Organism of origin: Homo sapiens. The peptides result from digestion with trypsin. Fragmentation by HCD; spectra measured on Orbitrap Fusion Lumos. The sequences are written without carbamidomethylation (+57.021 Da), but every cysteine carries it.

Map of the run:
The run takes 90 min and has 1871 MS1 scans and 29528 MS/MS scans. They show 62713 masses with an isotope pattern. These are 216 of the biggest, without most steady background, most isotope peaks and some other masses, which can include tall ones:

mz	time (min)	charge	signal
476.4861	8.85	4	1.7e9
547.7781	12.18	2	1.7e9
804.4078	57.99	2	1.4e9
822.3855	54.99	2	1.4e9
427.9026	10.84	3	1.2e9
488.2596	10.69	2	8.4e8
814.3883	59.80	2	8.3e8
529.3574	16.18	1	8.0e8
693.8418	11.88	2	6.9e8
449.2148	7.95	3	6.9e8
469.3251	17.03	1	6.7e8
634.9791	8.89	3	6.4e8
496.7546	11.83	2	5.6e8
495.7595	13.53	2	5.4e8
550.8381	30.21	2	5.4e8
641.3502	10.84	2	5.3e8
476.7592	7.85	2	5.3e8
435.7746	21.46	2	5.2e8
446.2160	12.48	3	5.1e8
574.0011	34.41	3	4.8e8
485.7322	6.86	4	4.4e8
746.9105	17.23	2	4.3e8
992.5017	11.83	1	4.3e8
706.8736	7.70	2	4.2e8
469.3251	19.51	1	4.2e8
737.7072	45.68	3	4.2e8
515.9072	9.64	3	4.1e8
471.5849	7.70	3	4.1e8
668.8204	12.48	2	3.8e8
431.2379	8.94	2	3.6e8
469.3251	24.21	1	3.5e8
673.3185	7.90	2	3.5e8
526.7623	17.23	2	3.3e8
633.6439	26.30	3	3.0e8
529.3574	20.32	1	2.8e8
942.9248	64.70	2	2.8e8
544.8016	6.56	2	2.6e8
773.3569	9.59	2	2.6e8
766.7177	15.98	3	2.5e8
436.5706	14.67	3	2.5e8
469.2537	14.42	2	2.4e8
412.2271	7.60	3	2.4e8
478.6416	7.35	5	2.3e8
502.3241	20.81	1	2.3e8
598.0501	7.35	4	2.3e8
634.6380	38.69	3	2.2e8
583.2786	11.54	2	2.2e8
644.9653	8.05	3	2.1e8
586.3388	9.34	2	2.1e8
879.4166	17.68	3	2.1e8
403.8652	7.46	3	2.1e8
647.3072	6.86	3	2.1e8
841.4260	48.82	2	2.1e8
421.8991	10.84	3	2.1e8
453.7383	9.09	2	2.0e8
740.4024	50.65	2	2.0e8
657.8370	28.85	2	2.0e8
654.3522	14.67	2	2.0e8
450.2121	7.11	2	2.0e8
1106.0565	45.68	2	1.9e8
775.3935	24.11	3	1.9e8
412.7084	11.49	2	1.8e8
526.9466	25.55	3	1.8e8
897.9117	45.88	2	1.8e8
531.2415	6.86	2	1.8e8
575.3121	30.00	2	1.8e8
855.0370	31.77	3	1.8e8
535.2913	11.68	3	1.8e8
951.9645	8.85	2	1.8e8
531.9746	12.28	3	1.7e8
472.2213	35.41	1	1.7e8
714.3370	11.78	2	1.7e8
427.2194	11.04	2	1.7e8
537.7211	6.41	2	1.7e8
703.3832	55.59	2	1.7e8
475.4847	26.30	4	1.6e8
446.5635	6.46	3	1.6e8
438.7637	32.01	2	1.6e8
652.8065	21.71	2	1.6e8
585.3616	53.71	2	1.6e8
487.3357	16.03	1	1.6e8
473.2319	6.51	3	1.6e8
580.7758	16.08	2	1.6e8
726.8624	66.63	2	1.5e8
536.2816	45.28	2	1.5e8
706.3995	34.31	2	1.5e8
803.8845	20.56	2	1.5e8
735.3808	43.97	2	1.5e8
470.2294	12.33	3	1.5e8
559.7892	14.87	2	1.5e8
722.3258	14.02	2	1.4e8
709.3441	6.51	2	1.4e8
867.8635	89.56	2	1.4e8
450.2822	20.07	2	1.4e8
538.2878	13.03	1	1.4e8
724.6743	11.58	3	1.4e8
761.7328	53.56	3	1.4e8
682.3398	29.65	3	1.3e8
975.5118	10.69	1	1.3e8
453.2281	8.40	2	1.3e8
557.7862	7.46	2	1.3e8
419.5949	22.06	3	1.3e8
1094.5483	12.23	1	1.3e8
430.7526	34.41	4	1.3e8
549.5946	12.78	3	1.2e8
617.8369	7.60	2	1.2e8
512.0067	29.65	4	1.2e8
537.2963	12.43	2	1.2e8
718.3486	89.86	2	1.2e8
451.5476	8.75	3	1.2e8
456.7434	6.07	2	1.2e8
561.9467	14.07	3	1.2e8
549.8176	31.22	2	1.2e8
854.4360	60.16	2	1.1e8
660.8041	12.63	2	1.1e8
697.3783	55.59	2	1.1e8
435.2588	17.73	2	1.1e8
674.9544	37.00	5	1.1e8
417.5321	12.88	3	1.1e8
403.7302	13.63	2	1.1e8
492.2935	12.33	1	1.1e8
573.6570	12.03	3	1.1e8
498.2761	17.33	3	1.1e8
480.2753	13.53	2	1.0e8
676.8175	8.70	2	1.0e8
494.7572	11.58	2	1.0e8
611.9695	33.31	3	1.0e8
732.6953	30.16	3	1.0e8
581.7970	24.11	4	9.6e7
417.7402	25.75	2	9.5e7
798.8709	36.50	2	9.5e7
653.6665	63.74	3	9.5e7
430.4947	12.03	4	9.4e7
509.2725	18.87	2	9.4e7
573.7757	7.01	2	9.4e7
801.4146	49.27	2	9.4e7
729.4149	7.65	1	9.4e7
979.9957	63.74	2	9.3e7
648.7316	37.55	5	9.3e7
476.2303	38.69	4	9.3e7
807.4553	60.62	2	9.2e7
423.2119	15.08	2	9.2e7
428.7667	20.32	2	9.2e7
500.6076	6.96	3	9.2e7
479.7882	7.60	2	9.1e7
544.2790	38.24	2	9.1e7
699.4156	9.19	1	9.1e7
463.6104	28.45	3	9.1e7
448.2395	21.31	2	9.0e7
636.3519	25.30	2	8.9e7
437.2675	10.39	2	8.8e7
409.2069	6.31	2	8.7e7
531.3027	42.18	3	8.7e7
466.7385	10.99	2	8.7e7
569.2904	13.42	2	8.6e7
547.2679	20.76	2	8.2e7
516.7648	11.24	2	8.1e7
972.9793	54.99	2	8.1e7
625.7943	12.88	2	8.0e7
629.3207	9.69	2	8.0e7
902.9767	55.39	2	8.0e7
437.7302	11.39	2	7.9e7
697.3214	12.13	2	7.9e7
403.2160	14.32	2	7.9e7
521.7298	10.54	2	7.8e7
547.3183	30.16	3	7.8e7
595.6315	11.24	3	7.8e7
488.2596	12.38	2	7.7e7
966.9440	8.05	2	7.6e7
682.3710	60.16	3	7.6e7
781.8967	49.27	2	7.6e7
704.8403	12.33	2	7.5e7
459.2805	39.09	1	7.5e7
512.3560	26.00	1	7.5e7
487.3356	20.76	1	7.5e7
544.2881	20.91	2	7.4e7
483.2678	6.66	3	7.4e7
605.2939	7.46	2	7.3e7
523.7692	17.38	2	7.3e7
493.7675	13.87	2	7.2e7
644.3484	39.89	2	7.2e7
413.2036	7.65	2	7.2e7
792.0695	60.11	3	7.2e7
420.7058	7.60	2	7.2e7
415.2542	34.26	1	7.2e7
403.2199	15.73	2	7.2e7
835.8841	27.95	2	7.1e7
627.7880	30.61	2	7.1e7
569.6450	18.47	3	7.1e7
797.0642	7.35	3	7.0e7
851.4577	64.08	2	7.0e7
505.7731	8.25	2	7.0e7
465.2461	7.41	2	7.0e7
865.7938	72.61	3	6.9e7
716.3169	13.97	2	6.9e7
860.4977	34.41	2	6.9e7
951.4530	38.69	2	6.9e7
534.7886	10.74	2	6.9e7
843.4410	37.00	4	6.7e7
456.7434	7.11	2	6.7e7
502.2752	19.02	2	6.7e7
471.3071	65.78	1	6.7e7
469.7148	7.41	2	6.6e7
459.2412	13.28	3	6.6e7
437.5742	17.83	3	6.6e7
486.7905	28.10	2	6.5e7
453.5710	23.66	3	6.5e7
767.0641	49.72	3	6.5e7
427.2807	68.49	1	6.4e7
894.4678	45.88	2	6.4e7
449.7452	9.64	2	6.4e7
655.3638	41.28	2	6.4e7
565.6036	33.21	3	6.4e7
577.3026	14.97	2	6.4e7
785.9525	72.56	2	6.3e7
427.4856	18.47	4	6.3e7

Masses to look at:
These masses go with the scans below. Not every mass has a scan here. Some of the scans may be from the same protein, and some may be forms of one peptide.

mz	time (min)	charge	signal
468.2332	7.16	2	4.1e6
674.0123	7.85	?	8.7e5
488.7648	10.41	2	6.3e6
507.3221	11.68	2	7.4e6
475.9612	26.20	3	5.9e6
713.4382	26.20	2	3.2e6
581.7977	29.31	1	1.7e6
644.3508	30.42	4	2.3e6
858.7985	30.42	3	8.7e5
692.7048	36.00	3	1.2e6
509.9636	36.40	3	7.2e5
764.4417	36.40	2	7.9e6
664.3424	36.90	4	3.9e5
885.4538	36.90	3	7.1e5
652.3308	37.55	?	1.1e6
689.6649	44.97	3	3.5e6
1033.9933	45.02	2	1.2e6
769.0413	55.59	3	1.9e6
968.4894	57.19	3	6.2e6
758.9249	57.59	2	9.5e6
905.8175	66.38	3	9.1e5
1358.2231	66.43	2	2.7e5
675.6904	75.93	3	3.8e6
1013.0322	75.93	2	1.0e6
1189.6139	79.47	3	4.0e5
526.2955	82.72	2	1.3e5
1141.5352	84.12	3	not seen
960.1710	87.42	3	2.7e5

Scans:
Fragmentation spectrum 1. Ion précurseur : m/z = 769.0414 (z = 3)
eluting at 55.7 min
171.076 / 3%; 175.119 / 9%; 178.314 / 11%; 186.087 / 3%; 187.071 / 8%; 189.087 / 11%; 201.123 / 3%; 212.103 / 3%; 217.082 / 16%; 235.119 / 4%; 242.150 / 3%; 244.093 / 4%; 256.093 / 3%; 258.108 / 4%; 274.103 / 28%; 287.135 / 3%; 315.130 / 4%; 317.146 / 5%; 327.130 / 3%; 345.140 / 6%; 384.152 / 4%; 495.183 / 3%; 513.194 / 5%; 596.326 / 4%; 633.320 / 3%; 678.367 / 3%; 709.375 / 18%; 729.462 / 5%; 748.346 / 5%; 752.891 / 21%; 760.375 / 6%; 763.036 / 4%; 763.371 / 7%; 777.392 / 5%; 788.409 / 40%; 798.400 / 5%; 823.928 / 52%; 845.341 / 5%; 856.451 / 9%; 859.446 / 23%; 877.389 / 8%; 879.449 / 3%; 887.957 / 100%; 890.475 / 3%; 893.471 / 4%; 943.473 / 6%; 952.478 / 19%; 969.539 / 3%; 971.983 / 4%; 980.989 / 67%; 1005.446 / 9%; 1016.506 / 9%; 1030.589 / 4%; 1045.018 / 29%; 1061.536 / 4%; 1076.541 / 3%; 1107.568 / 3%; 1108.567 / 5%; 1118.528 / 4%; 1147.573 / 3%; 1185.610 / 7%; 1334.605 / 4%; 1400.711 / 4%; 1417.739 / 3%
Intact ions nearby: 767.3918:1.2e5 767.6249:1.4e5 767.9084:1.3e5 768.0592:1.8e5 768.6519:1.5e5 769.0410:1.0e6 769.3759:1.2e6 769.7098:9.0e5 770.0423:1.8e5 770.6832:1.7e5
First choice: SEGAGEGAAASPELSALEEAFRR
Certainty: 99%
Protein: Tubulin polymerization-promoting protein (TPPP, O94811)
Peak identities: {"175.119": "y1", "186.087": "internal GAG", "187.071": "internal EG", "189.087": "a2", "201.123": "internal LS", "217.082": "b2", "244.093": "internal GEG", "256.093": "b3-H2O", "258.108": "internal EGA", "274.103": "b3", "315.130": "internal EGAG", "317.146": "a4", "327.130": "b4-H2O", "345.140": "b4", "384.152": "b5-H2O", "513.194": "b6-H2O", "596.326": "y10++", "678.367": "y5", "709.375": "y12++", "752.891": "y13++", "763.036": "precursor-H2O+++", "763.371": "precursor-NH3+++", "788.409": "y14++", "823.928": "y15++", "859.446": "y16++", "879.449": "y17-NH3++", "887.957": "y17++", "943.473": "y18-H2O++", "952.478": "y18++", "971.983": "y19-H2O++", "980.989": "y19++", "1016.506": "y20++", "1045.018": "y21++", "1061.536": "y9-NH3", "1400.711": "y12-NH3", "1417.739": "y12"}

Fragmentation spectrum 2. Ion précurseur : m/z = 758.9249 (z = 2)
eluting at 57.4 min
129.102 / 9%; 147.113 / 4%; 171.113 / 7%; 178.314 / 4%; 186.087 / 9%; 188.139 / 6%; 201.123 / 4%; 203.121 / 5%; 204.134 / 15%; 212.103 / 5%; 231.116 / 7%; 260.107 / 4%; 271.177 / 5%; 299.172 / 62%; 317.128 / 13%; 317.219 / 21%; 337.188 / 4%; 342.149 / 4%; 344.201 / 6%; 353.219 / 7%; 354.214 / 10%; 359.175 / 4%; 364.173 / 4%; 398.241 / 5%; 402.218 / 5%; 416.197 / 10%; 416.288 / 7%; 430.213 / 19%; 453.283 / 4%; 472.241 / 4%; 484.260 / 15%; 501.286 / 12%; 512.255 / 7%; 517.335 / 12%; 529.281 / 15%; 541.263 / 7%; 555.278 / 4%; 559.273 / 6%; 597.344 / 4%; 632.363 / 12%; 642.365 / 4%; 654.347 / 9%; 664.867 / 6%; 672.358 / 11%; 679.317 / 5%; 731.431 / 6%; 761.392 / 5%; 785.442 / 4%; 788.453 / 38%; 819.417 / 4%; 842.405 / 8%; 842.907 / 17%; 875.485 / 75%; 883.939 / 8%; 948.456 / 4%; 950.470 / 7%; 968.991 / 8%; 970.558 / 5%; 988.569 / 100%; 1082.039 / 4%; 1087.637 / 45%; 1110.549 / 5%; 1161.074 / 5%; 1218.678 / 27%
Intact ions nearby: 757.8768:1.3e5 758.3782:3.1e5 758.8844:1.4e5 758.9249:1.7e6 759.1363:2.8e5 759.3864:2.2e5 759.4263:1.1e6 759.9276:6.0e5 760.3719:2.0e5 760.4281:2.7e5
First choice: LGQMVLSGVDTVLGK
Certainty: 99%
Protein: Perilipin-3 (PLIN3, O60664)
Peak identities: {"129.102": "y1-H2O", "147.113": "y1", "171.113": "b2", "186.087": "internal GQ", "201.123": "internal LS", "203.121": "internal MV-CO", "204.134": "y2", "231.116": "internal MV", "260.107": "internal QM", "271.177": "a3", "299.172": "b3", "317.128": "internal GQM", "317.219": "y3", "344.201": "internal MVL", "359.175": "internal QMV", "402.218": "a4", "416.197": "internal GQMV", "416.288": "y4", "430.213": "b4", "501.286": "a5", "512.255": "b5-NH3", "517.335": "y5", "529.281": "b5", "632.363": "y6", "642.365": "b6", "664.867": "y13-H2O++", "731.431": "y7", "788.453": "y8", "875.485": "y9", "970.558": "y10-H2O", "988.569": "y10", "1087.637": "y11", "1218.678": "y12"}

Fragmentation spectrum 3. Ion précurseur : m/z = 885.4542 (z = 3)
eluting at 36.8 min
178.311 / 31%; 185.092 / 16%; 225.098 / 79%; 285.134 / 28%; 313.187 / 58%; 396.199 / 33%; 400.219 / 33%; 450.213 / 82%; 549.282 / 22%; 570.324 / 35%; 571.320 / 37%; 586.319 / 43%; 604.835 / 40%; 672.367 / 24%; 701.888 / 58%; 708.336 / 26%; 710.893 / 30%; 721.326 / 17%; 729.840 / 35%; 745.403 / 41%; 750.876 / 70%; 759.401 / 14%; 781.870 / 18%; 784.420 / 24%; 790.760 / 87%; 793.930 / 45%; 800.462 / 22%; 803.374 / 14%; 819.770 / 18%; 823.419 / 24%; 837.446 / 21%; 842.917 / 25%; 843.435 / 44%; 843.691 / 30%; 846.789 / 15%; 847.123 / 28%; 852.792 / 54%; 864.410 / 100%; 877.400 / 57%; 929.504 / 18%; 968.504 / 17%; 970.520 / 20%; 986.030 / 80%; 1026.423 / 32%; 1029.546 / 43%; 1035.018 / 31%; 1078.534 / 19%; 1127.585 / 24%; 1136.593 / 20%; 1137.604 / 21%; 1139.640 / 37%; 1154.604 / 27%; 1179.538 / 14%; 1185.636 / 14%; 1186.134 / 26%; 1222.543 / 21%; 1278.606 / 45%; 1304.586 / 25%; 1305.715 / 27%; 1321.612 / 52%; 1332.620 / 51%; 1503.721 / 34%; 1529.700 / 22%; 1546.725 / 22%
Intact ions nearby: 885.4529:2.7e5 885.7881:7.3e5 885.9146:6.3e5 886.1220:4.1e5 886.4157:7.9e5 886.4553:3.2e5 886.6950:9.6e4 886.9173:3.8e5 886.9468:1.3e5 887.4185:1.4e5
First choice: VSPSKSPSLSPSPPS[+79.9663]PLEKTPLGER
Certainty: 98%
Protein: Microtubule-associated protein 1B (MAP1B, P46821)
Peak identities: {"313.187": "internal PSK", "400.219": "internal SPSK", "570.324": "y10++", "571.320": "y5", "586.319": "b6", "604.835": "y11-H3PO4++", "672.367": "y6", "701.888": "y13-H3PO4++", "745.403": "y14-H3PO4++", "750.876": "y13++", "793.930": "y15-H3PO4++", "800.462": "y7", "823.419": "y23+++", "837.446": "y16-H3PO4++", "842.917": "y15++", "852.792": "precursor-H3PO4+++", "929.504": "y8", "970.520": "b10", "986.030": "y19-H3PO4++", "1029.546": "y20-H3PO4++", "1035.018": "y19++", "1078.534": "y20++", "1136.593": "b12-H2O", "1137.604": "b12-H2O isotope", "1139.640": "y10", "1154.604": "b12", "1185.636": "y23-H3PO4++", "1186.134": "y23-H3PO4++ isotope", "1305.715": "y12-H3PO4"}

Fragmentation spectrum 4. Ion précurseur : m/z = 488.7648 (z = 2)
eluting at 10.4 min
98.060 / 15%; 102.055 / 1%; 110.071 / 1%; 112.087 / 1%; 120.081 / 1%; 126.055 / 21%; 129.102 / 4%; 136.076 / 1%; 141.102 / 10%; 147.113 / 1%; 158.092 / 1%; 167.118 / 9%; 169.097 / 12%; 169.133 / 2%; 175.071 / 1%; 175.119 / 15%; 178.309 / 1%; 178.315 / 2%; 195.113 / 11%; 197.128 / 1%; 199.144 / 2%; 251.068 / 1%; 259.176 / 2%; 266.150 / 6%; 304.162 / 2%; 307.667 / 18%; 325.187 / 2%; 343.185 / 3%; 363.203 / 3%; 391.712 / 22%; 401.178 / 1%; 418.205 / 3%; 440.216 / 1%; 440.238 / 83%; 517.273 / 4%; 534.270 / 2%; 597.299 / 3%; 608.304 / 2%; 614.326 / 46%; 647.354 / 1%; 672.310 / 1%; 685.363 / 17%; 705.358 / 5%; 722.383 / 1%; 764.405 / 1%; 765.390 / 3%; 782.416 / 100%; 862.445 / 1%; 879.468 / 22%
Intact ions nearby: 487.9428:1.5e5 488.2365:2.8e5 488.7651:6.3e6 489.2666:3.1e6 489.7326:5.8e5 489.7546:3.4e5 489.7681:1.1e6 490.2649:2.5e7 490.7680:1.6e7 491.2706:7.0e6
First choice: PPPAPVQDR
Certainty: 99%
Protein: Microtubule-associated protein 1B (MAP1B, P46821)
Peak identities: {"112.087": "imm. R-NH3", "141.102": "internal PA-CO", "158.092": "y1-NH3", "167.118": "a2", "169.097": "internal PA", "169.133": "internal PV-CO", "175.119": "y1", "195.113": "b2", "197.128": "internal PV", "266.150": "internal PPA", "307.667": "y5++", "325.187": "internal PVQ", "343.185": "y6++", "363.203": "b4", "391.712": "y7++", "401.178": "y3-NH3", "418.205": "y3", "440.216": "internal PVQD", "440.238": "y8++", "517.273": "y4", "597.299": "y5-NH3", "608.304": "internal PAPVQD", "614.326": "y5", "685.363": "y6", "764.405": "y7-H2O", "765.390": "y7-NH3", "782.416": "y7", "862.445": "y8-NH3", "879.468": "y8"}

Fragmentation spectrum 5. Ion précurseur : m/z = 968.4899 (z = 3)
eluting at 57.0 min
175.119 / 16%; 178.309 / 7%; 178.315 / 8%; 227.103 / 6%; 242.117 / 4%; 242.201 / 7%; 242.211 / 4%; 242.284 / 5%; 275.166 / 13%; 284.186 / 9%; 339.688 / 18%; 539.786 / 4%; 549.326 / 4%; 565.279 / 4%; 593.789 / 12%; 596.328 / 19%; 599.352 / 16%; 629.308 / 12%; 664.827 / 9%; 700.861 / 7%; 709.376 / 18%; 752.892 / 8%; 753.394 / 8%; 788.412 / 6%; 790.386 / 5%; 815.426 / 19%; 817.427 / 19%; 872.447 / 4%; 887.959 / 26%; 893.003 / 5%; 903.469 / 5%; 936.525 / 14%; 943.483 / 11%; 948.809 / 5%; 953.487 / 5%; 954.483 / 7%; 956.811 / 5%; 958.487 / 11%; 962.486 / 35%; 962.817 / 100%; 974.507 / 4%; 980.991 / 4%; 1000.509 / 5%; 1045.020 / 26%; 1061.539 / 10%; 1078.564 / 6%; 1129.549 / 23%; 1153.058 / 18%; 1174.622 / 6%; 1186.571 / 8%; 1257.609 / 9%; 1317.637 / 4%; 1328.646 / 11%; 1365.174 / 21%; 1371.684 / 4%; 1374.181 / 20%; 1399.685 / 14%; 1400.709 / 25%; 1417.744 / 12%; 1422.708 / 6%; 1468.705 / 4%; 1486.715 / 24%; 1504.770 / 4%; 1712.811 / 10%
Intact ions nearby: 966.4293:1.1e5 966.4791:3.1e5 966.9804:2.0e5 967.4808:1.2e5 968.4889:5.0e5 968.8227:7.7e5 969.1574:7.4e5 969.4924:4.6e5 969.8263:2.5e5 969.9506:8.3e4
Compared with scan 1, this peptide measures about 598.35 Da heavier. The peaks in common include scan 1's y10++, y12, y12++, y13++, y14++, y17++, y19++ and y21++. Moved by the same mass: that scan's b2 to 815.426 (b7 here), b3 to 872.447 (b8 here), b4 to 943.483 (b9 here).
First choice: RLSLESEGAGEGAAASPELSALEEAFRR
Certainty: 99%
Protein: Tubulin polymerization-promoting protein (TPPP, O94811)
Peak identities: {"175.119": "y1", "227.103": "internal PE", "242.201": "a2", "275.166": "y4++", "339.688": "y5++", "539.786": "y9++", "549.326": "y4", "565.279": "b11++", "593.789": "b12++", "596.328": "y10++", "599.352": "b5", "629.308": "b13++", "664.827": "b14++", "700.861": "y12-NH3++", "709.376": "y12++", "752.892": "y13++", "753.394": "y13++ isotope", "788.412": "y14++", "790.386": "y6-NH3", "815.426": "b7", "872.447": "b8", "887.959": "y17++", "903.469": "y7-NH3", "943.483": "b9", "962.486": "precursor-H2O+++", "962.817": "precursor-NH3+++", "974.507": "y8-NH3", "980.991": "y19++", "1000.509": "b10", "1045.020": "y21++", "1061.539": "y9-NH3", "1078.564": "y9", "1129.549": "b11", "1153.058": "y23++", "1174.622": "y10-NH3", "1186.571": "b12", "1257.609": "b13", "1317.637": "y26++", "1328.646": "b14", "1365.174": "b27++", "1371.684": "a15", "1374.181": "y27++", "1399.685": "b15", "1400.709": "y12-NH3", "1417.744": "y12", "1468.705": "b16-H2O", "1486.715": "b16", "1504.770": "y13", "1712.811": "b18"}

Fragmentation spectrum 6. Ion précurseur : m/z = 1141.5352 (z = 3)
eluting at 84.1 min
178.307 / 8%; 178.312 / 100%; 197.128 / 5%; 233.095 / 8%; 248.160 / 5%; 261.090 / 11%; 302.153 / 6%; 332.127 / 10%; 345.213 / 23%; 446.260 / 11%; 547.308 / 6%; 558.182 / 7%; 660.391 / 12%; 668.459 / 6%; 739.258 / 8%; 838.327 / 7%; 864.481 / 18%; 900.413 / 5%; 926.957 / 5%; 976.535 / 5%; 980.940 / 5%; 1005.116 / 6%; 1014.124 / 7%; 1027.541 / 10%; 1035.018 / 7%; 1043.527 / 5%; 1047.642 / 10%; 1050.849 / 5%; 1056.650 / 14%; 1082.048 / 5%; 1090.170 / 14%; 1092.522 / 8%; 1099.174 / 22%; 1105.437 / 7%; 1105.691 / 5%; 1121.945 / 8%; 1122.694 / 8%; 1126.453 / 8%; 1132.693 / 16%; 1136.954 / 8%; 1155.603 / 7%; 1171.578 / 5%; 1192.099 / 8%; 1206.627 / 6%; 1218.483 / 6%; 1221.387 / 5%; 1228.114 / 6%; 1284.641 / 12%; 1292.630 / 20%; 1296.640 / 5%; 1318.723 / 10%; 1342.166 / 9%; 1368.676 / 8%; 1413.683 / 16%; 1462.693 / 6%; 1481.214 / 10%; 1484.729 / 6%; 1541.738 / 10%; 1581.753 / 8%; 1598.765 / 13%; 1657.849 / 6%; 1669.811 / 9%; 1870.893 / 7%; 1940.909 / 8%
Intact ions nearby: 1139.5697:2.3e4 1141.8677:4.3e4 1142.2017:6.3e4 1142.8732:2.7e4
First choice: MEAEDYVMAVVDKAAEAGGAEEQYGFLTTPTK picked at isotope +1
Certainty: 99%
Protein: Microtubule-associated protein 1B (MAP1B, P46821)
Peak identities: {"233.095": "a2", "248.160": "y2", "261.090": "b2", "302.153": "internal VMA", "332.127": "b3", "345.213": "y3", "446.260": "y4", "547.308": "y5", "558.182": "b5-H2O", "660.391": "y6", "739.258": "b6", "838.327": "b7", "864.481": "y8", "1027.541": "y9", "1035.018": "y20++", "1092.522": "y21++", "1155.603": "y10", "1284.641": "y11", "1292.630": "y25++", "1342.166": "y26++", "1413.683": "y12", "1481.214": "y28++", "1484.729": "y13", "1541.738": "y14", "1581.753": "y15-NH3", "1598.765": "y15", "1669.811": "y16", "1940.909": "y19"}

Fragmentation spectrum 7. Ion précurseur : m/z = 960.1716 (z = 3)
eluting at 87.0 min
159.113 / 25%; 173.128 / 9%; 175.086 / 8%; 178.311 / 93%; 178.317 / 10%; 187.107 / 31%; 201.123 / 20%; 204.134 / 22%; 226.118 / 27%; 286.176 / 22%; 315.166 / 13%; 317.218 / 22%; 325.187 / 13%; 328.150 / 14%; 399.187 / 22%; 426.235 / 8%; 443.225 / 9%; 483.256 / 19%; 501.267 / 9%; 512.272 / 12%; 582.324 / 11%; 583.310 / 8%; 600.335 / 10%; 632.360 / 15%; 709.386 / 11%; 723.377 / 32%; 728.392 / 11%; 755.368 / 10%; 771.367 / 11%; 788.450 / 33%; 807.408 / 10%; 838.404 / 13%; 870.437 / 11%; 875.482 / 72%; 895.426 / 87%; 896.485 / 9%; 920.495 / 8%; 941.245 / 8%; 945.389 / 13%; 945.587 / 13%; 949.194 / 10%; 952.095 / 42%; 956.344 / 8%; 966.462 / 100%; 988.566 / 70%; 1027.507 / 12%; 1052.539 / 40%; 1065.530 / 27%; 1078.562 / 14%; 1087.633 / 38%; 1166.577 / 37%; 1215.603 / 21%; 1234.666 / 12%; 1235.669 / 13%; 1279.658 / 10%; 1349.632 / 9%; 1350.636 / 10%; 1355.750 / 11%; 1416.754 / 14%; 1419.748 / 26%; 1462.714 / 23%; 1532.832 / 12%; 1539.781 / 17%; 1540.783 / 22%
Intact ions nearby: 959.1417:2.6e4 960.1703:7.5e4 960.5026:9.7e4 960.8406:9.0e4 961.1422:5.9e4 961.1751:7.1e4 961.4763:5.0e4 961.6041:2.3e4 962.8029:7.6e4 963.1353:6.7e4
First choice: SVVTGGVQSVMGSRLGQM[+15.9949]VLSGVDTVLGK picked at isotope +1
Certainty: 50%
Next best: SVVTGGVQSVMGSRLGQ[+0.9840]M[+15.9949]VLSGVDTVLGK (30%); SVVTGGVQ[+0.9840]SVMGSRLGQM[+15.9949]VLSGVDTVLGK (5%)
Either deamidation, or the instrument picked a heavier isotope.
Protein: Perilipin-3 (PLIN3, O60664)
Peak identities (top candidate): {"159.113": "y3++", "187.107": "b2", "204.134": "y2", "286.176": "b3", "315.166": "internal VQS", "317.218": "y3", "426.235": "b5-H2O", "483.256": "b6-H2O", "501.267": "b6", "582.324": "b7-H2O", "600.335": "b7", "632.360": "y6", "728.392": "b8", "788.450": "y8", "875.482": "y9", "896.485": "b10-H2O", "988.566": "y10", "1065.530": "b22-NH3++", "1087.633": "y11", "1234.666": "y12", "1235.669": "y12 isotope", "1355.750": "y14-CH4SO", "1419.748": "y14", "1532.832": "y15"}

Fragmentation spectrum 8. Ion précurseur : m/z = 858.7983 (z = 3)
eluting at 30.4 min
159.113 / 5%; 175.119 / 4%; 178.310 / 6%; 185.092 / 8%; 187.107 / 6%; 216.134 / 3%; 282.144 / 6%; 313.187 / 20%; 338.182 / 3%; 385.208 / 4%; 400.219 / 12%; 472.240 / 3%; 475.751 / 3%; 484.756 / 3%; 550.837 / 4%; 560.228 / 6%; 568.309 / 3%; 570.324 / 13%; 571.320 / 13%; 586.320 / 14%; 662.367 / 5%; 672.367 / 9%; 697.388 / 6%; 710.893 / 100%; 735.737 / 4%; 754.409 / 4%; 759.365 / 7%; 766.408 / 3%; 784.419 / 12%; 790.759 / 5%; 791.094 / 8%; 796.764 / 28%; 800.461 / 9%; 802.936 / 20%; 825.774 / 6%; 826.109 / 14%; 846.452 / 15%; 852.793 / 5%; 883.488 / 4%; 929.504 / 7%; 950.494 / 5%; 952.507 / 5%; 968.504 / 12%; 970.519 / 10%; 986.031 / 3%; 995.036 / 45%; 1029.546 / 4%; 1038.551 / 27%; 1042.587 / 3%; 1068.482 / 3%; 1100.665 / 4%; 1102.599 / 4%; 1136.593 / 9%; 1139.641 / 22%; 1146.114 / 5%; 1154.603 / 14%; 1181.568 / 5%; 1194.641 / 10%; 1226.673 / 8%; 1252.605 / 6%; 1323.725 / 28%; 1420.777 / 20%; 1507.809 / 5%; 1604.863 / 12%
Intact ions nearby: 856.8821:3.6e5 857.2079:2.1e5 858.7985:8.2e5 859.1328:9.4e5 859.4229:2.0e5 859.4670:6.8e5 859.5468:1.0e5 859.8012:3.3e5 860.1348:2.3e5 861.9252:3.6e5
Compared with scan 3, this peptide measures about 79.97 Da lighter. Shared peaks include scan 3's b10, b12, y5, y6, y7, y8, y10 and y10++. Moved by the same mass, divided by the ion's charge: that scan's y13++ to 710.893, y15++ to 802.936, y19++ to 995.036, y20++ to 1038.551, y23+++ to 796.764.
First choice: VSPSKSPSLSPSPPSPLEKTPLGER
Certainty: 99%
Protein: Microtubule-associated protein 1B (MAP1B, P46821)
Peak identities: {"159.113": "a2", "175.119": "y1", "185.092": "internal SP", "187.107": "b2", "216.134": "internal SK", "282.144": "internal PSP", "313.187": "internal PSK", "385.208": "internal SPSL", "400.219": "internal SPSK", "568.309": "b6-H2O", "570.324": "y10++", "571.320": "y5", "586.320": "b6", "662.367": "y12++", "672.367": "y6", "710.893": "y13++", "754.409": "y14++", "796.764": "y23+++", "800.461": "y7", "802.936": "y15++", "825.774": "y24+++", "826.109": "y24+++ isotope", "846.452": "y16++", "852.793": "precursor-H2O+++", "883.488": "b9", "929.504": "y8", "952.507": "b10-H2O", "970.519": "b10", "986.031": "y19-H2O++", "995.036": "y19++", "1029.546": "y20-H2O++", "1038.551": "y20++", "1042.587": "y9", "1102.599": "y21++", "1136.593": "b12-H2O", "1139.641": "y10", "1146.114": "y22++", "1154.603": "b12", "1194.641": "y23++", "1226.673": "y11", "1323.725": "y12", "1420.777": "y13", "1507.809": "y14", "1604.863": "y15"}

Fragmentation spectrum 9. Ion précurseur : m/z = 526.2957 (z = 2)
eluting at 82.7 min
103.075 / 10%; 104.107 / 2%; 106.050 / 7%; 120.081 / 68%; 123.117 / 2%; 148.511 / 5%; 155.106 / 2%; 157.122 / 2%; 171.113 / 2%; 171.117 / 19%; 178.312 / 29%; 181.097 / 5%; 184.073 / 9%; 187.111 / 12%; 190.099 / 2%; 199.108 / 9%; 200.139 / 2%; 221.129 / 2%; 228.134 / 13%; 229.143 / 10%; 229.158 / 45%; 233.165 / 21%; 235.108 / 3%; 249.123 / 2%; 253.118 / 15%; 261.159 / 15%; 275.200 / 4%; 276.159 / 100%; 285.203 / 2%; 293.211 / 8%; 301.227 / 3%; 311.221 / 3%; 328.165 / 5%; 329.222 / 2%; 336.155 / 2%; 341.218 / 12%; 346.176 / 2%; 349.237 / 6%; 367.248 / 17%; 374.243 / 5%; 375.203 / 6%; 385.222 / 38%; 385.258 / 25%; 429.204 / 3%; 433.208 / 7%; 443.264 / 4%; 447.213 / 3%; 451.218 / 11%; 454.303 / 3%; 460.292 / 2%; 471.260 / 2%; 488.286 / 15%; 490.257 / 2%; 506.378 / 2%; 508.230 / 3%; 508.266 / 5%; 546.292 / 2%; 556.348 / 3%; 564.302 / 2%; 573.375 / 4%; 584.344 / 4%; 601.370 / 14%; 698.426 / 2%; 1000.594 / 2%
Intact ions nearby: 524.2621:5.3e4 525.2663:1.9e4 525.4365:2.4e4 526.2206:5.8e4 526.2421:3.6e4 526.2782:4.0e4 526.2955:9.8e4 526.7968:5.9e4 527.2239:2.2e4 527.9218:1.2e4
First choice: FILNLPTFS
Certainty: 99%
Protein: Proteasome subunit beta type-2 (PSMB2, P49721)
Peak identities: {"106.050": "y1", "120.081": "imm. F", "233.165": "a2", "235.108": "y2-H2O", "253.118": "y2", "261.159": "b2", "328.165": "internal PTF-H2O", "336.155": "y3-H2O", "341.218": "internal ILN", "346.176": "internal PTF", "374.243": "b3", "433.208": "y4-H2O", "451.218": "y4", "454.303": "internal ILNL", "460.292": "a4", "471.260": "b4-NH3", "488.286": "b4", "546.292": "y5-H2O", "564.302": "y5", "573.375": "a5", "584.344": "b5-NH3", "601.370": "b5", "698.426": "b6"}

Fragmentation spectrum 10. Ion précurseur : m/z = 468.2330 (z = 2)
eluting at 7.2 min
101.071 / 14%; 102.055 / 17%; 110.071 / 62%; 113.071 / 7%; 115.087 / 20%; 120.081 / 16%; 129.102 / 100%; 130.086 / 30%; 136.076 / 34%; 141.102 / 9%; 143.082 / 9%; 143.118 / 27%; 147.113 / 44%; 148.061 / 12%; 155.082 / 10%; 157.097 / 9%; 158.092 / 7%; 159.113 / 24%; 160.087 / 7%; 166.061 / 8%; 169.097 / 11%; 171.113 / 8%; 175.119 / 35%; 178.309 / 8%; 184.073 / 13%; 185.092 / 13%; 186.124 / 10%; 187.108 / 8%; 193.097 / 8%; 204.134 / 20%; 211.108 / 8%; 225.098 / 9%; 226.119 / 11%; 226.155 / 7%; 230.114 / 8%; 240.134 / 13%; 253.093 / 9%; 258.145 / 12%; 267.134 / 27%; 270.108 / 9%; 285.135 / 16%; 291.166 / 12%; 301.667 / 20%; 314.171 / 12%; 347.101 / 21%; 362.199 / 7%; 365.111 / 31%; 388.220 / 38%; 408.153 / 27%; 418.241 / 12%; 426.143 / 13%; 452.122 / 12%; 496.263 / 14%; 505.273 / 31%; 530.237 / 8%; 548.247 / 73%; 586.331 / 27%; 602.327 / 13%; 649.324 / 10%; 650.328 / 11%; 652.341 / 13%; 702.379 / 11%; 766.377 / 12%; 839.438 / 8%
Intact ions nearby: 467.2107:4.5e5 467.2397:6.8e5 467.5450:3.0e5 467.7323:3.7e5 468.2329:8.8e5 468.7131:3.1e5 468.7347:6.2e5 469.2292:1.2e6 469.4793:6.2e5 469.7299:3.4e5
First choice: ERFDPSGK
Certainty: 99%
Protein: Tubulin polymerization-promoting protein (TPPP, O94811)
Peak identities: {"102.055": "a1", "120.081": "imm. F", "129.102": "y1-H2O", "130.086": "y1-NH3", "147.113": "y1", "186.124": "y2-H2O", "187.108": "y2-NH3", "204.134": "y2", "291.166": "y3", "388.220": "y4", "530.237": "b4-H2O", "548.247": "b4"}

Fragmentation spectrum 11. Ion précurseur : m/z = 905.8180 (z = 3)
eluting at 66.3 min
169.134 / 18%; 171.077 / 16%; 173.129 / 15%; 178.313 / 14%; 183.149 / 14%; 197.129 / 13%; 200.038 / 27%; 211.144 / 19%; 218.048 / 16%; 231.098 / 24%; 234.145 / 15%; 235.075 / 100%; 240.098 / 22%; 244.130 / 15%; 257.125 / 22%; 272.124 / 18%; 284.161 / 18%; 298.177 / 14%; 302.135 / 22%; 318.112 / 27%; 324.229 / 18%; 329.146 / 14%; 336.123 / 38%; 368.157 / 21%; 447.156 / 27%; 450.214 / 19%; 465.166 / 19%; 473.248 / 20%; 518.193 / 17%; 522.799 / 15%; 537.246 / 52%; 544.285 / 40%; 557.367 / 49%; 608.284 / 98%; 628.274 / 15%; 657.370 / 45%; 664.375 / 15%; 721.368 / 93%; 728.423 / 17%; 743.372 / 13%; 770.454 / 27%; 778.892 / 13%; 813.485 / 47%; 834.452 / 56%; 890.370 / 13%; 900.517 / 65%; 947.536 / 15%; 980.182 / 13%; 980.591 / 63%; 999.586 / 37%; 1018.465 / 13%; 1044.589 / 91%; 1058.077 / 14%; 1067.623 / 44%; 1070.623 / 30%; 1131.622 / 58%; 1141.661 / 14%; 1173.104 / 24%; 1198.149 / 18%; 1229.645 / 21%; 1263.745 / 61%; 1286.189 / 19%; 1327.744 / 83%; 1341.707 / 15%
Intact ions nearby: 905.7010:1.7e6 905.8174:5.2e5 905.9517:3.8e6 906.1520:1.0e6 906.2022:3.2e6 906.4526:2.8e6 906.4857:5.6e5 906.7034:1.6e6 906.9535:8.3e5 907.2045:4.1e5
First choice: TVCDAAEKGVRTLTAAAVSGAQPILSK picked at isotope +1
Certainty: 90%
Protein: Perilipin-3 (PLIN3, O60664)
Peak identities: {"173.129": "a2", "234.145": "y2", "557.367": "y5", "743.372": "b14-NH3++", "778.892": "b15-NH3++", "813.485": "y8", "900.517": "y9", "999.586": "y10", "1070.623": "y11", "1141.661": "y12"}

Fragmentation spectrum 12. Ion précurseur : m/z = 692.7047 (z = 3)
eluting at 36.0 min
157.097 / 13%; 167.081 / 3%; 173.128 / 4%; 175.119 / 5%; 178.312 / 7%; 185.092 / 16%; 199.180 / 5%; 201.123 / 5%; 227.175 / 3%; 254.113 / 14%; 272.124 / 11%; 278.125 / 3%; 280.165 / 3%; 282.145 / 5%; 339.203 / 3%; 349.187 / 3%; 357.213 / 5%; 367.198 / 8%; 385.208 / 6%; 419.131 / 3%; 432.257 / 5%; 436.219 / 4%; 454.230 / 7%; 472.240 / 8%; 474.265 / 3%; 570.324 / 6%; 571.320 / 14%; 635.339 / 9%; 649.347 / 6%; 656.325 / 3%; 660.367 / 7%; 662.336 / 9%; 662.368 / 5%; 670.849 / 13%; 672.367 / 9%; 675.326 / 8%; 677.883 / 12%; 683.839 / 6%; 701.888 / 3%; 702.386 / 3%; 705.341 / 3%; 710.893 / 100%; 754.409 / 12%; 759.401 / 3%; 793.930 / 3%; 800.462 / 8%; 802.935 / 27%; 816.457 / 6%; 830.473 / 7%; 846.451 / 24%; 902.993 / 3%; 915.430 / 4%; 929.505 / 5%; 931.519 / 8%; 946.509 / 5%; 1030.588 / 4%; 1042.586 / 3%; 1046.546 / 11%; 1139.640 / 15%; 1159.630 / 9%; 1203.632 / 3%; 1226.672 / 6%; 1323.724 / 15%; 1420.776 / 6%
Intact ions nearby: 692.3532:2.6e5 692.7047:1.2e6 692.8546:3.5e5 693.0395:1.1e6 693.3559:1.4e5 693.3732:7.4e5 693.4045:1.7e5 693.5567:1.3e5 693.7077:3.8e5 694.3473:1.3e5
Compared with scan 8, the neutral mass is about 498.28 Da lighter. The peaks in common include scan 8's y11, y12, y12++, y13, y13++, y14++, y15++ and y16++. Shifted by that mass: that scan's b9 to 385.208 (b4 here), b10 to 472.240 (b5 here), b12 to 656.325 (b7 here).
First choice: SPSLSPSPPSPLEKTPLGER
Certainty: 99%
Protein: Microtubule-associated protein 1B (MAP1B, P46821)
Peak identities: {"157.097": "a2", "167.081": "b2-H2O", "173.128": "internal SL-CO", "175.119": "y1", "185.092": "b2", "201.123": "internal SL", "254.113": "b3-H2O", "272.124": "b3", "282.145": "internal PSP", "357.213": "a4", "367.198": "b4-H2O", "385.208": "b4", "454.230": "b5-H2O", "472.240": "b5", "474.265": "y4", "570.324": "y10++", "571.320": "y5", "656.325": "b7", "662.368": "y12++", "672.367": "y6", "701.888": "y13-H2O++", "702.386": "y13-NH3++", "710.893": "y13++", "754.409": "y14++", "793.930": "y15-H2O++", "800.462": "y7", "802.935": "y15++", "846.451": "y16++", "902.993": "y17++", "929.505": "y8", "946.509": "y18++", "1042.586": "y9", "1139.640": "y10", "1226.672": "y11", "1323.724": "y12", "1420.776": "y13"}

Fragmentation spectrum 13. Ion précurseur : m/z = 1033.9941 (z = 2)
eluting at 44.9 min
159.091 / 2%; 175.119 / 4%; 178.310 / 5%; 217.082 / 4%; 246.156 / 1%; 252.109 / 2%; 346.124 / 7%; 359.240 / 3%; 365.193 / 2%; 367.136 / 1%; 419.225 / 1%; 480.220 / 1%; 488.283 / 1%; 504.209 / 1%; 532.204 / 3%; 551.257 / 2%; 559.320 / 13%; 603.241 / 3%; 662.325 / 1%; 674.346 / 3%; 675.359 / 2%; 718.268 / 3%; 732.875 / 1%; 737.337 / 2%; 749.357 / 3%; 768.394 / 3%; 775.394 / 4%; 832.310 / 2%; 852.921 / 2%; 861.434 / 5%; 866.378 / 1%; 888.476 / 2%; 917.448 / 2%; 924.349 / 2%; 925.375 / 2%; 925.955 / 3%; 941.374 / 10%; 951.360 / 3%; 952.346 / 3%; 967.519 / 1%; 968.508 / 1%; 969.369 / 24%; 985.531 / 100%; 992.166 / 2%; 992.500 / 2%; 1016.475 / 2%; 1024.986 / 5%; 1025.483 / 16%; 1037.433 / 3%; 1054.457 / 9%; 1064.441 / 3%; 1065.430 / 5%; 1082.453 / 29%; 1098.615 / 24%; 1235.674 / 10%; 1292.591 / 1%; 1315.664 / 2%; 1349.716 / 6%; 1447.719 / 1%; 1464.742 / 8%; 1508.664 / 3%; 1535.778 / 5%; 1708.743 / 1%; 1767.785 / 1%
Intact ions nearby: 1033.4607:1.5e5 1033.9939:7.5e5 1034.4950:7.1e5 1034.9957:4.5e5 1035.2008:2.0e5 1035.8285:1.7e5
First choice: SEEWADNHLPLTDAELAR
Certainty: 99%
Protein: Perilipin-3 (PLIN3, O60664)
Peak identities: {"159.091": "imm. W", "175.119": "y1", "217.082": "b2", "246.156": "y2", "252.109": "internal NH", "346.124": "b3", "359.240": "y3", "365.193": "internal NHL", "367.136": "internal DNH", "480.220": "internal DNHL", "488.283": "y4", "504.209": "a4", "532.204": "b4", "559.320": "y5", "603.241": "b5", "674.346": "y6", "675.359": "y12++", "718.268": "b6", "732.875": "y13++", "768.394": "y14++", "775.394": "y7", "832.310": "b7", "852.921": "y15-NH3++", "861.434": "y15++", "888.476": "y8", "917.448": "y16-NH3++", "925.955": "y16++", "941.374": "a8", "951.360": "b8-H2O", "952.346": "b8-NH3", "967.519": "y9-H2O", "968.508": "y9-NH3", "969.369": "b8", "985.531": "y9", "1024.986": "precursor-H2O++", "1025.483": "precursor-NH3++", "1054.457": "a9", "1064.441": "b9-H2O", "1065.430": "b9-NH3", "1082.453": "b9", "1098.615": "y10", "1235.674": "y11", "1292.591": "b11", "1349.716": "y12", "1447.719": "y13-NH3", "1464.742": "y13", "1508.664": "b13", "1535.778": "y14", "1708.743": "b15"}

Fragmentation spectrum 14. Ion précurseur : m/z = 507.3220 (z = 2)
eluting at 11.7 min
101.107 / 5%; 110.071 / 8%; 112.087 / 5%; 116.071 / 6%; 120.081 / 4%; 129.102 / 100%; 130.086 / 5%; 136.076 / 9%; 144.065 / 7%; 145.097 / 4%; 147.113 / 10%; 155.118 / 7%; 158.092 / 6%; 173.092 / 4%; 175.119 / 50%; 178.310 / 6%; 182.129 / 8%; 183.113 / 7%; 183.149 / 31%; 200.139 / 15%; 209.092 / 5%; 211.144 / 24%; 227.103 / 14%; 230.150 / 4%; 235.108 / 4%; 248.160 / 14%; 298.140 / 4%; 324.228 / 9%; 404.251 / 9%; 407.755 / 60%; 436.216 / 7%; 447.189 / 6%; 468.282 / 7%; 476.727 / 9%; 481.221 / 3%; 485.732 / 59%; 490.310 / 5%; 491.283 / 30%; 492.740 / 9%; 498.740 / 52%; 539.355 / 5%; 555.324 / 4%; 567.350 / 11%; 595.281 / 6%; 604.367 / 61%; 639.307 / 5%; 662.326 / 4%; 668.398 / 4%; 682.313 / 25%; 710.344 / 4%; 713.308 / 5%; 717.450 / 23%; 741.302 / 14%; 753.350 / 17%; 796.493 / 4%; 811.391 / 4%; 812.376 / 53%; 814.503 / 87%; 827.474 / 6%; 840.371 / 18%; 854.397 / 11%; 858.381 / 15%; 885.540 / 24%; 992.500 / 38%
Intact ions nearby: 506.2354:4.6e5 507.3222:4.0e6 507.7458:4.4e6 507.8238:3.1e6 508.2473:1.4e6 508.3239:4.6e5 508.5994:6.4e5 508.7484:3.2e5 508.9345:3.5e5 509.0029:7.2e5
First choice: KAPIISGVTK
Certainty: 99%
Protein: Tubulin polymerization-promoting protein (TPPP, O94811)
Peak identities: {"101.107": "a1", "129.102": "y1-H2O", "130.086": "y1-NH3", "147.113": "y1", "182.129": "b2-H2O", "183.113": "b2-NH3", "200.139": "b2", "230.150": "y2-H2O", "248.160": "y2", "324.228": "internal PII", "404.251": "y4", "407.755": "y8++", "468.282": "internal PIISG", "491.283": "y5", "567.350": "internal PIISGV", "604.367": "y6", "717.450": "y7", "796.493": "y8-H2O", "814.503": "y8", "885.540": "y9"}

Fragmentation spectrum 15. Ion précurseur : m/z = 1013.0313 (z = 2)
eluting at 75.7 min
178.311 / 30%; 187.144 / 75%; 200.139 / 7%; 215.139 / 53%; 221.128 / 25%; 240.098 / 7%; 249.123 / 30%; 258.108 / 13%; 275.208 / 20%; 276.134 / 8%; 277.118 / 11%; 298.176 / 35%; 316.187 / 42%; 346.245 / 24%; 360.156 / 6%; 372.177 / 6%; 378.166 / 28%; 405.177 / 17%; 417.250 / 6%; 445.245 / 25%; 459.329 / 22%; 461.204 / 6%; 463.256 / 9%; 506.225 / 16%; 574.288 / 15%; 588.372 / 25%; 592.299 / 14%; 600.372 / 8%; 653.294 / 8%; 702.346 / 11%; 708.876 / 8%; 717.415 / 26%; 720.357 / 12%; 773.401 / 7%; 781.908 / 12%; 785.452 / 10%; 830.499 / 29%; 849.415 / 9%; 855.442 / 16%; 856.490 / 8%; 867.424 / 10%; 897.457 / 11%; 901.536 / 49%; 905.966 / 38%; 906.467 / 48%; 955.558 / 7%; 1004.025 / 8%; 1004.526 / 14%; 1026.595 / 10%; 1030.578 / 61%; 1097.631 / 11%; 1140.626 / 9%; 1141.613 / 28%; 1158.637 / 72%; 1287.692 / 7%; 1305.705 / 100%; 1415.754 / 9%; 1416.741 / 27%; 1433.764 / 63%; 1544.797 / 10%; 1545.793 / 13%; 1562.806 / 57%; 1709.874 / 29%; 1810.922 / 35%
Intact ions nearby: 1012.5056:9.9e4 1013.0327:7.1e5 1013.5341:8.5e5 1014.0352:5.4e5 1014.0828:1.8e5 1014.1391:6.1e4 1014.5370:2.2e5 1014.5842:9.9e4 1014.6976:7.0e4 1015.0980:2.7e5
First choice: TITFEQFQEALEELAKK
Certainty: 99%
Protein: Tubulin polymerization-promoting protein (TPPP, O94811)
Peak identities: {"187.144": "a2", "200.139": "internal AK", "215.139": "b2", "221.128": "internal TF-CO", "240.098": "internal EQ-H2O", "249.123": "internal TF", "258.108": "internal EQ", "275.208": "y2", "276.134": "internal QF", "277.118": "internal FE", "298.176": "b3-H2O", "316.187": "b3", "346.245": "y3", "360.156": "internal TFE-H2O", "372.177": "internal LEE", "378.166": "internal TFE", "405.177": "internal FEQ", "445.245": "b4-H2O", "459.329": "y4", "463.256": "b4", "506.225": "internal TFEQ", "574.288": "b5-H2O", "588.372": "y5", "592.299": "b5", "702.346": "b6-H2O", "708.876": "y12-NH3++", "717.415": "y6", "720.357": "b6", "781.908": "y13++", "830.499": "y7", "849.415": "b7-H2O", "855.442": "y14++", "867.424": "b7", "897.457": "y15-NH3++", "901.536": "y8", "905.966": "y15++", "906.467": "y15++ isotope", "1004.025": "precursor-H2O++", "1004.526": "precursor-NH3++", "1030.578": "y9", "1140.626": "y10-H2O", "1141.613": "y10-NH3", "1158.637": "y10", "1287.692": "y11-H2O", "1305.705": "y11", "1415.754": "y12-H2O", "1416.741": "y12-NH3", "1433.764": "y12", "1544.797": "y13-H2O", "1545.793": "y13-NH3", "1562.806": "y13", "1709.874": "y14", "1810.922": "y15"}

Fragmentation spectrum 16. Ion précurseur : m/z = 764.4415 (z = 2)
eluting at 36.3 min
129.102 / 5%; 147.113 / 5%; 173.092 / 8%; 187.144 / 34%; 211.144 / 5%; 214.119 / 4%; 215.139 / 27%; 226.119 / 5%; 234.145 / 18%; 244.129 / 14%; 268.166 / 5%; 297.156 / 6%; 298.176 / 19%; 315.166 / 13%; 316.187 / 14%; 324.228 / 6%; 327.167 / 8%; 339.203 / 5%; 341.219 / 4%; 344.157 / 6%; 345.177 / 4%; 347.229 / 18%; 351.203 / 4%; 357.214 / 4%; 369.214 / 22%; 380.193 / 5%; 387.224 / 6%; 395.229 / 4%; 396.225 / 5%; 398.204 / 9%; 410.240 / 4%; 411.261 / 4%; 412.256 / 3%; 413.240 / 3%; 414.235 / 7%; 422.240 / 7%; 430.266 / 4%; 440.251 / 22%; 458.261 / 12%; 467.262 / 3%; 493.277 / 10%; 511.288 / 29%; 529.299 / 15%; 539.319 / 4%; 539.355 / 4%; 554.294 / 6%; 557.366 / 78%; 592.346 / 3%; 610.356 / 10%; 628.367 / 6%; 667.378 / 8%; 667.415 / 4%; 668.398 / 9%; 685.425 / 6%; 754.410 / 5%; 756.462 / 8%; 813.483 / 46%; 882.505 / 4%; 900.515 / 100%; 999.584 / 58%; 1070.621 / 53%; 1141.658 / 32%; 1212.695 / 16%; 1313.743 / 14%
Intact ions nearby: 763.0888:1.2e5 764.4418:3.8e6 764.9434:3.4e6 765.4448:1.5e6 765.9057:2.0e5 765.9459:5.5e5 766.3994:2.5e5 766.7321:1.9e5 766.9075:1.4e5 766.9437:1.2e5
First choice: TLTAAAVSGAQPILSK
Certainty: 99%
Protein: Perilipin-3 (PLIN3, O60664)
Peak identities: {"129.102": "y1-H2O", "147.113": "y1", "173.092": "internal TA", "187.144": "a2", "211.144": "internal PI", "214.119": "internal AAA", "215.139": "b2", "226.119": "internal QP", "234.145": "y2", "244.129": "internal TAA", "297.156": "internal AQP", "298.176": "b3-H2O", "315.166": "internal TAAA", "316.187": "b3", "324.228": "internal PIL", "339.203": "internal QPI", "344.157": "internal SGAQ", "347.229": "y3", "357.214": "internal LTAA", "369.214": "b4-H2O", "387.224": "b4", "410.240": "internal AQPI", "411.261": "internal PILS", "430.266": "a5", "440.251": "b5-H2O", "458.261": "b5", "511.288": "b6-H2O", "529.299": "b6", "539.355": "y5-H2O", "557.366": "y5", "610.356": "b7-H2O", "628.367": "b7", "667.415": "y6-H2O", "668.398": "y6-NH3", "685.425": "y6", "754.410": "b9-H2O", "756.462": "y7", "813.483": "y8", "882.505": "y9-H2O", "900.515": "y9", "999.584": "y10", "1070.621": "y11", "1141.658": "y12", "1212.695": "y13", "1313.743": "y14"}

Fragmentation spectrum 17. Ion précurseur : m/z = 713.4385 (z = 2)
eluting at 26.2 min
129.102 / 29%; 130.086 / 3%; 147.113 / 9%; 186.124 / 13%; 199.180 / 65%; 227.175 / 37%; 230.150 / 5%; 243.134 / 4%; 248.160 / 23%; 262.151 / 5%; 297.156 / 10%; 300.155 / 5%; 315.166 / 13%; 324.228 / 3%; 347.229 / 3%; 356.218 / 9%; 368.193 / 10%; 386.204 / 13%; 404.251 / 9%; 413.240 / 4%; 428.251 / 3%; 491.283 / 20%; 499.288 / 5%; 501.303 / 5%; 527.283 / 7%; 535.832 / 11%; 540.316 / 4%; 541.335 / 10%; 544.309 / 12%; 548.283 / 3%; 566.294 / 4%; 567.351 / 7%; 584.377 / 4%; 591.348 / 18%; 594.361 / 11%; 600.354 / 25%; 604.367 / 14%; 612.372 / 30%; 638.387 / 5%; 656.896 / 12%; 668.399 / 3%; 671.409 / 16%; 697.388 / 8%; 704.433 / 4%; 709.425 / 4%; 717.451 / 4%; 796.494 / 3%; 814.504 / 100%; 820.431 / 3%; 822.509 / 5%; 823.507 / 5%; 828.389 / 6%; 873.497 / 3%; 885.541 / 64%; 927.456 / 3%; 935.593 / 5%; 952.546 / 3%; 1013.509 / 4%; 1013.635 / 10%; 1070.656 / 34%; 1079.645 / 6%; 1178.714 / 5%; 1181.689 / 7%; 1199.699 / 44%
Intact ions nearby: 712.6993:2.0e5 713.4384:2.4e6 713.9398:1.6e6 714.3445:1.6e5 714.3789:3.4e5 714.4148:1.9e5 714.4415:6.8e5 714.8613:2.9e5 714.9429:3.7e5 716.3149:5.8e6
Compared with scan 14, the neutral mass is about 412.23 Da heavier. The peaks in common include scan 14's y1, y2, y4, y5, y6, y7, y8 and y9. Shifted by that mass: scan 14's b2 to 612.372 (b6 here).
First choice: LIEGKAPIISGVTK
Certainty: 99%
Protein: Tubulin polymerization-promoting protein (TPPP, O94811)
Peak identities: {"129.102": "y1-H2O", "130.086": "y1-NH3", "147.113": "y1", "186.124": "internal GK", "199.180": "a2", "227.175": "b2", "230.150": "y2-H2O", "243.134": "internal IE", "248.160": "y2", "297.156": "internal EGK-H2O", "300.155": "internal IEG", "315.166": "internal EGK", "324.228": "internal PII", "347.229": "y3", "356.218": "b3", "386.204": "internal EGKA", "404.251": "y4", "413.240": "b4", "428.251": "internal IEGK", "491.283": "y5", "535.832": "y11++", "541.335": "b5", "567.351": "internal PIISGV", "584.377": "a6", "591.348": "y12-H2O++", "594.361": "b6-H2O", "600.354": "y12++", "604.367": "y6", "612.372": "b6", "656.896": "y13++", "704.433": "precursor-H2O++", "709.425": "b7", "717.451": "y7", "796.494": "y8-H2O", "814.504": "y8", "822.509": "b8", "823.507": "b8 isotope", "885.541": "y9", "935.593": "b9", "1013.635": "y10", "1070.656": "y11", "1079.645": "b11", "1178.714": "b12", "1181.689": "y12-H2O", "1199.699": "y12"}

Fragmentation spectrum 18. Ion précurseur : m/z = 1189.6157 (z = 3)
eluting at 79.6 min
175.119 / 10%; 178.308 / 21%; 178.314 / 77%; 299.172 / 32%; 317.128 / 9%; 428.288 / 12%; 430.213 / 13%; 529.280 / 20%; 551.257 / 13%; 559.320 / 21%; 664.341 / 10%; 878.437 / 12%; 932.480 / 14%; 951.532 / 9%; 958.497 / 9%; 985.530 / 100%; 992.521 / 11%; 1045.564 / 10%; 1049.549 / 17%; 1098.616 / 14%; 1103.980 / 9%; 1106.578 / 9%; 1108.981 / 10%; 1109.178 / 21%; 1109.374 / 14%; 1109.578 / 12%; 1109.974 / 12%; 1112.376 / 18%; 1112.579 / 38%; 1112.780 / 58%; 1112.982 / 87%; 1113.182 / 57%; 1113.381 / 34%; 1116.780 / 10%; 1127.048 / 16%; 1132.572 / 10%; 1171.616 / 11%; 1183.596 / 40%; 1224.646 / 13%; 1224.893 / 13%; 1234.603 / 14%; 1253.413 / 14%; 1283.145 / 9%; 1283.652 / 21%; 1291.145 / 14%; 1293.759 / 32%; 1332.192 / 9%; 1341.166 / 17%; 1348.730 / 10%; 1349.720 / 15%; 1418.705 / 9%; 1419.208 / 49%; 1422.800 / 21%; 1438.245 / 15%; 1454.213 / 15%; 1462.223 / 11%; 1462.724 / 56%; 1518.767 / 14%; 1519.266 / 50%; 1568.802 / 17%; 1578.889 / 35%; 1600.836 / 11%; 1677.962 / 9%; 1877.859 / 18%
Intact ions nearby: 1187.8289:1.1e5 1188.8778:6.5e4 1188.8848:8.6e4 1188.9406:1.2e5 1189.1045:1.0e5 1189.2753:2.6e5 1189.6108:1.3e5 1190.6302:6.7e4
First choice: LGQMVLSGVDTVLGKSEEWADN[+0.9840]HLPLTDAELAR picked at isotope +1
Certainty: 90%
Protein: Perilipin-3 (PLIN3, O60664)
Peak identities: {"175.119": "y1", "299.172": "b3", "317.128": "internal GQM", "430.213": "b4", "529.280": "b5", "559.320": "y5", "985.530": "y9", "1098.616": "y10", "1127.048": "y20++", "1132.572": "y31+++", "1183.596": "y21++", "1234.603": "b23++", "1283.652": "y23++", "1291.145": "b24++", "1341.166": "y24++", "1419.208": "y26++", "1454.213": "y27-NH3++", "1462.724": "y27++", "1518.767": "y14-H2O", "1519.266": "y28++", "1568.802": "y29++"}

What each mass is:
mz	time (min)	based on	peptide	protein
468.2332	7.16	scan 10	ERFDPSGK	TPPP
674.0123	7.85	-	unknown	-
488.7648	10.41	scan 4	PPPAPVQDR	MAP1B
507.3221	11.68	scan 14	KAPIISGVTK	TPPP
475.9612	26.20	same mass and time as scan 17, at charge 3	LIEGKAPIISGVTK	TPPP
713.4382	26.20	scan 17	LIEGKAPIISGVTK	TPPP
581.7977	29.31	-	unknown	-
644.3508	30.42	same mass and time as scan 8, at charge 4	VSPSKSPSLSPSPPSPLEKTPLGER	MAP1B
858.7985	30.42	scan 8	VSPSKSPSLSPSPPSPLEKTPLGER	MAP1B
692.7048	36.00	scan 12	SPSLSPSPPSPLEKTPLGER	MAP1B
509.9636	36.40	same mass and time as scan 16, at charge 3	TLTAAAVSGAQPILSK	PLIN3
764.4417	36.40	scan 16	TLTAAAVSGAQPILSK	PLIN3
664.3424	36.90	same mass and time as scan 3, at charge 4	VSPSKSPSLSPSPPS[+79.9663]PLEKTPLGER	MAP1B
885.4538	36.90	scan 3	VSPSKSPSLSPSPPS[+79.9663]PLEKTPLGER	MAP1B
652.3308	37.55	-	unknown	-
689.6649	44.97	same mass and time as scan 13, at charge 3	SEEWADNHLPLTDAELAR	PLIN3
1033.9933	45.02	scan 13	SEEWADNHLPLTDAELAR	PLIN3
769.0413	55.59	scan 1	SEGAGEGAAASPELSALEEAFRR	TPPP
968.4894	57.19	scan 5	RLSLESEGAGEGAAASPELSALEEAFRR	TPPP
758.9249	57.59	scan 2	LGQMVLSGVDTVLGK	PLIN3
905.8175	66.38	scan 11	TVCDAAEKGVRTLTAAAVSGAQPILSK picked at isotope +1	PLIN3
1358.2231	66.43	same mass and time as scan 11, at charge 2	TVCDAAEKGVRTLTAAAVSGAQPILSK picked at isotope +1	PLIN3
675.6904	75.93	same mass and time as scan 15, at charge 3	TITFEQFQEALEELAKK	TPPP
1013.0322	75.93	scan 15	TITFEQFQEALEELAKK	TPPP
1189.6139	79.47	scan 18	LGQMVLSGVDTVLGKSEEWADN[+0.9840]HLPLTDAELAR picked at isotope +1	PLIN3
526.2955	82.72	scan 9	FILNLPTFS	PSMB2
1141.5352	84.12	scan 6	MEAEDYVMAVVDKAAEAGGAEEQYGFLTTPTK picked at isotope +1	MAP1B
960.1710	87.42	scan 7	SVVTGGVQSVMGSRLGQM[+15.9949]VLSGVDTVLGK picked at isotope +1 (uncertain)	PLIN3

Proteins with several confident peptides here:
- Scans 1, 5, 10, 14, 15 and 17: 6 peptides of Tubulin polymerization-promoting protein (TPPP, O94811). These scans cover residues 30-57, 110-126, 143-156 and 178-185 of its 219 residues.
- Scans 2, 7, 11, 13, 16 and 18: 6 peptides of Perilipin-3 (PLIN3, O60664). These scans cover residues 58-84 and 167-213 of its 434 residues.
- Scans 3, 4, 6, 8 and 12: 4 peptides of Microtubule-associated protein 1B (MAP1B, P46821). These scans cover residues 1039-1070, 1251-1275 and 2200-2208 of its 2468 residues.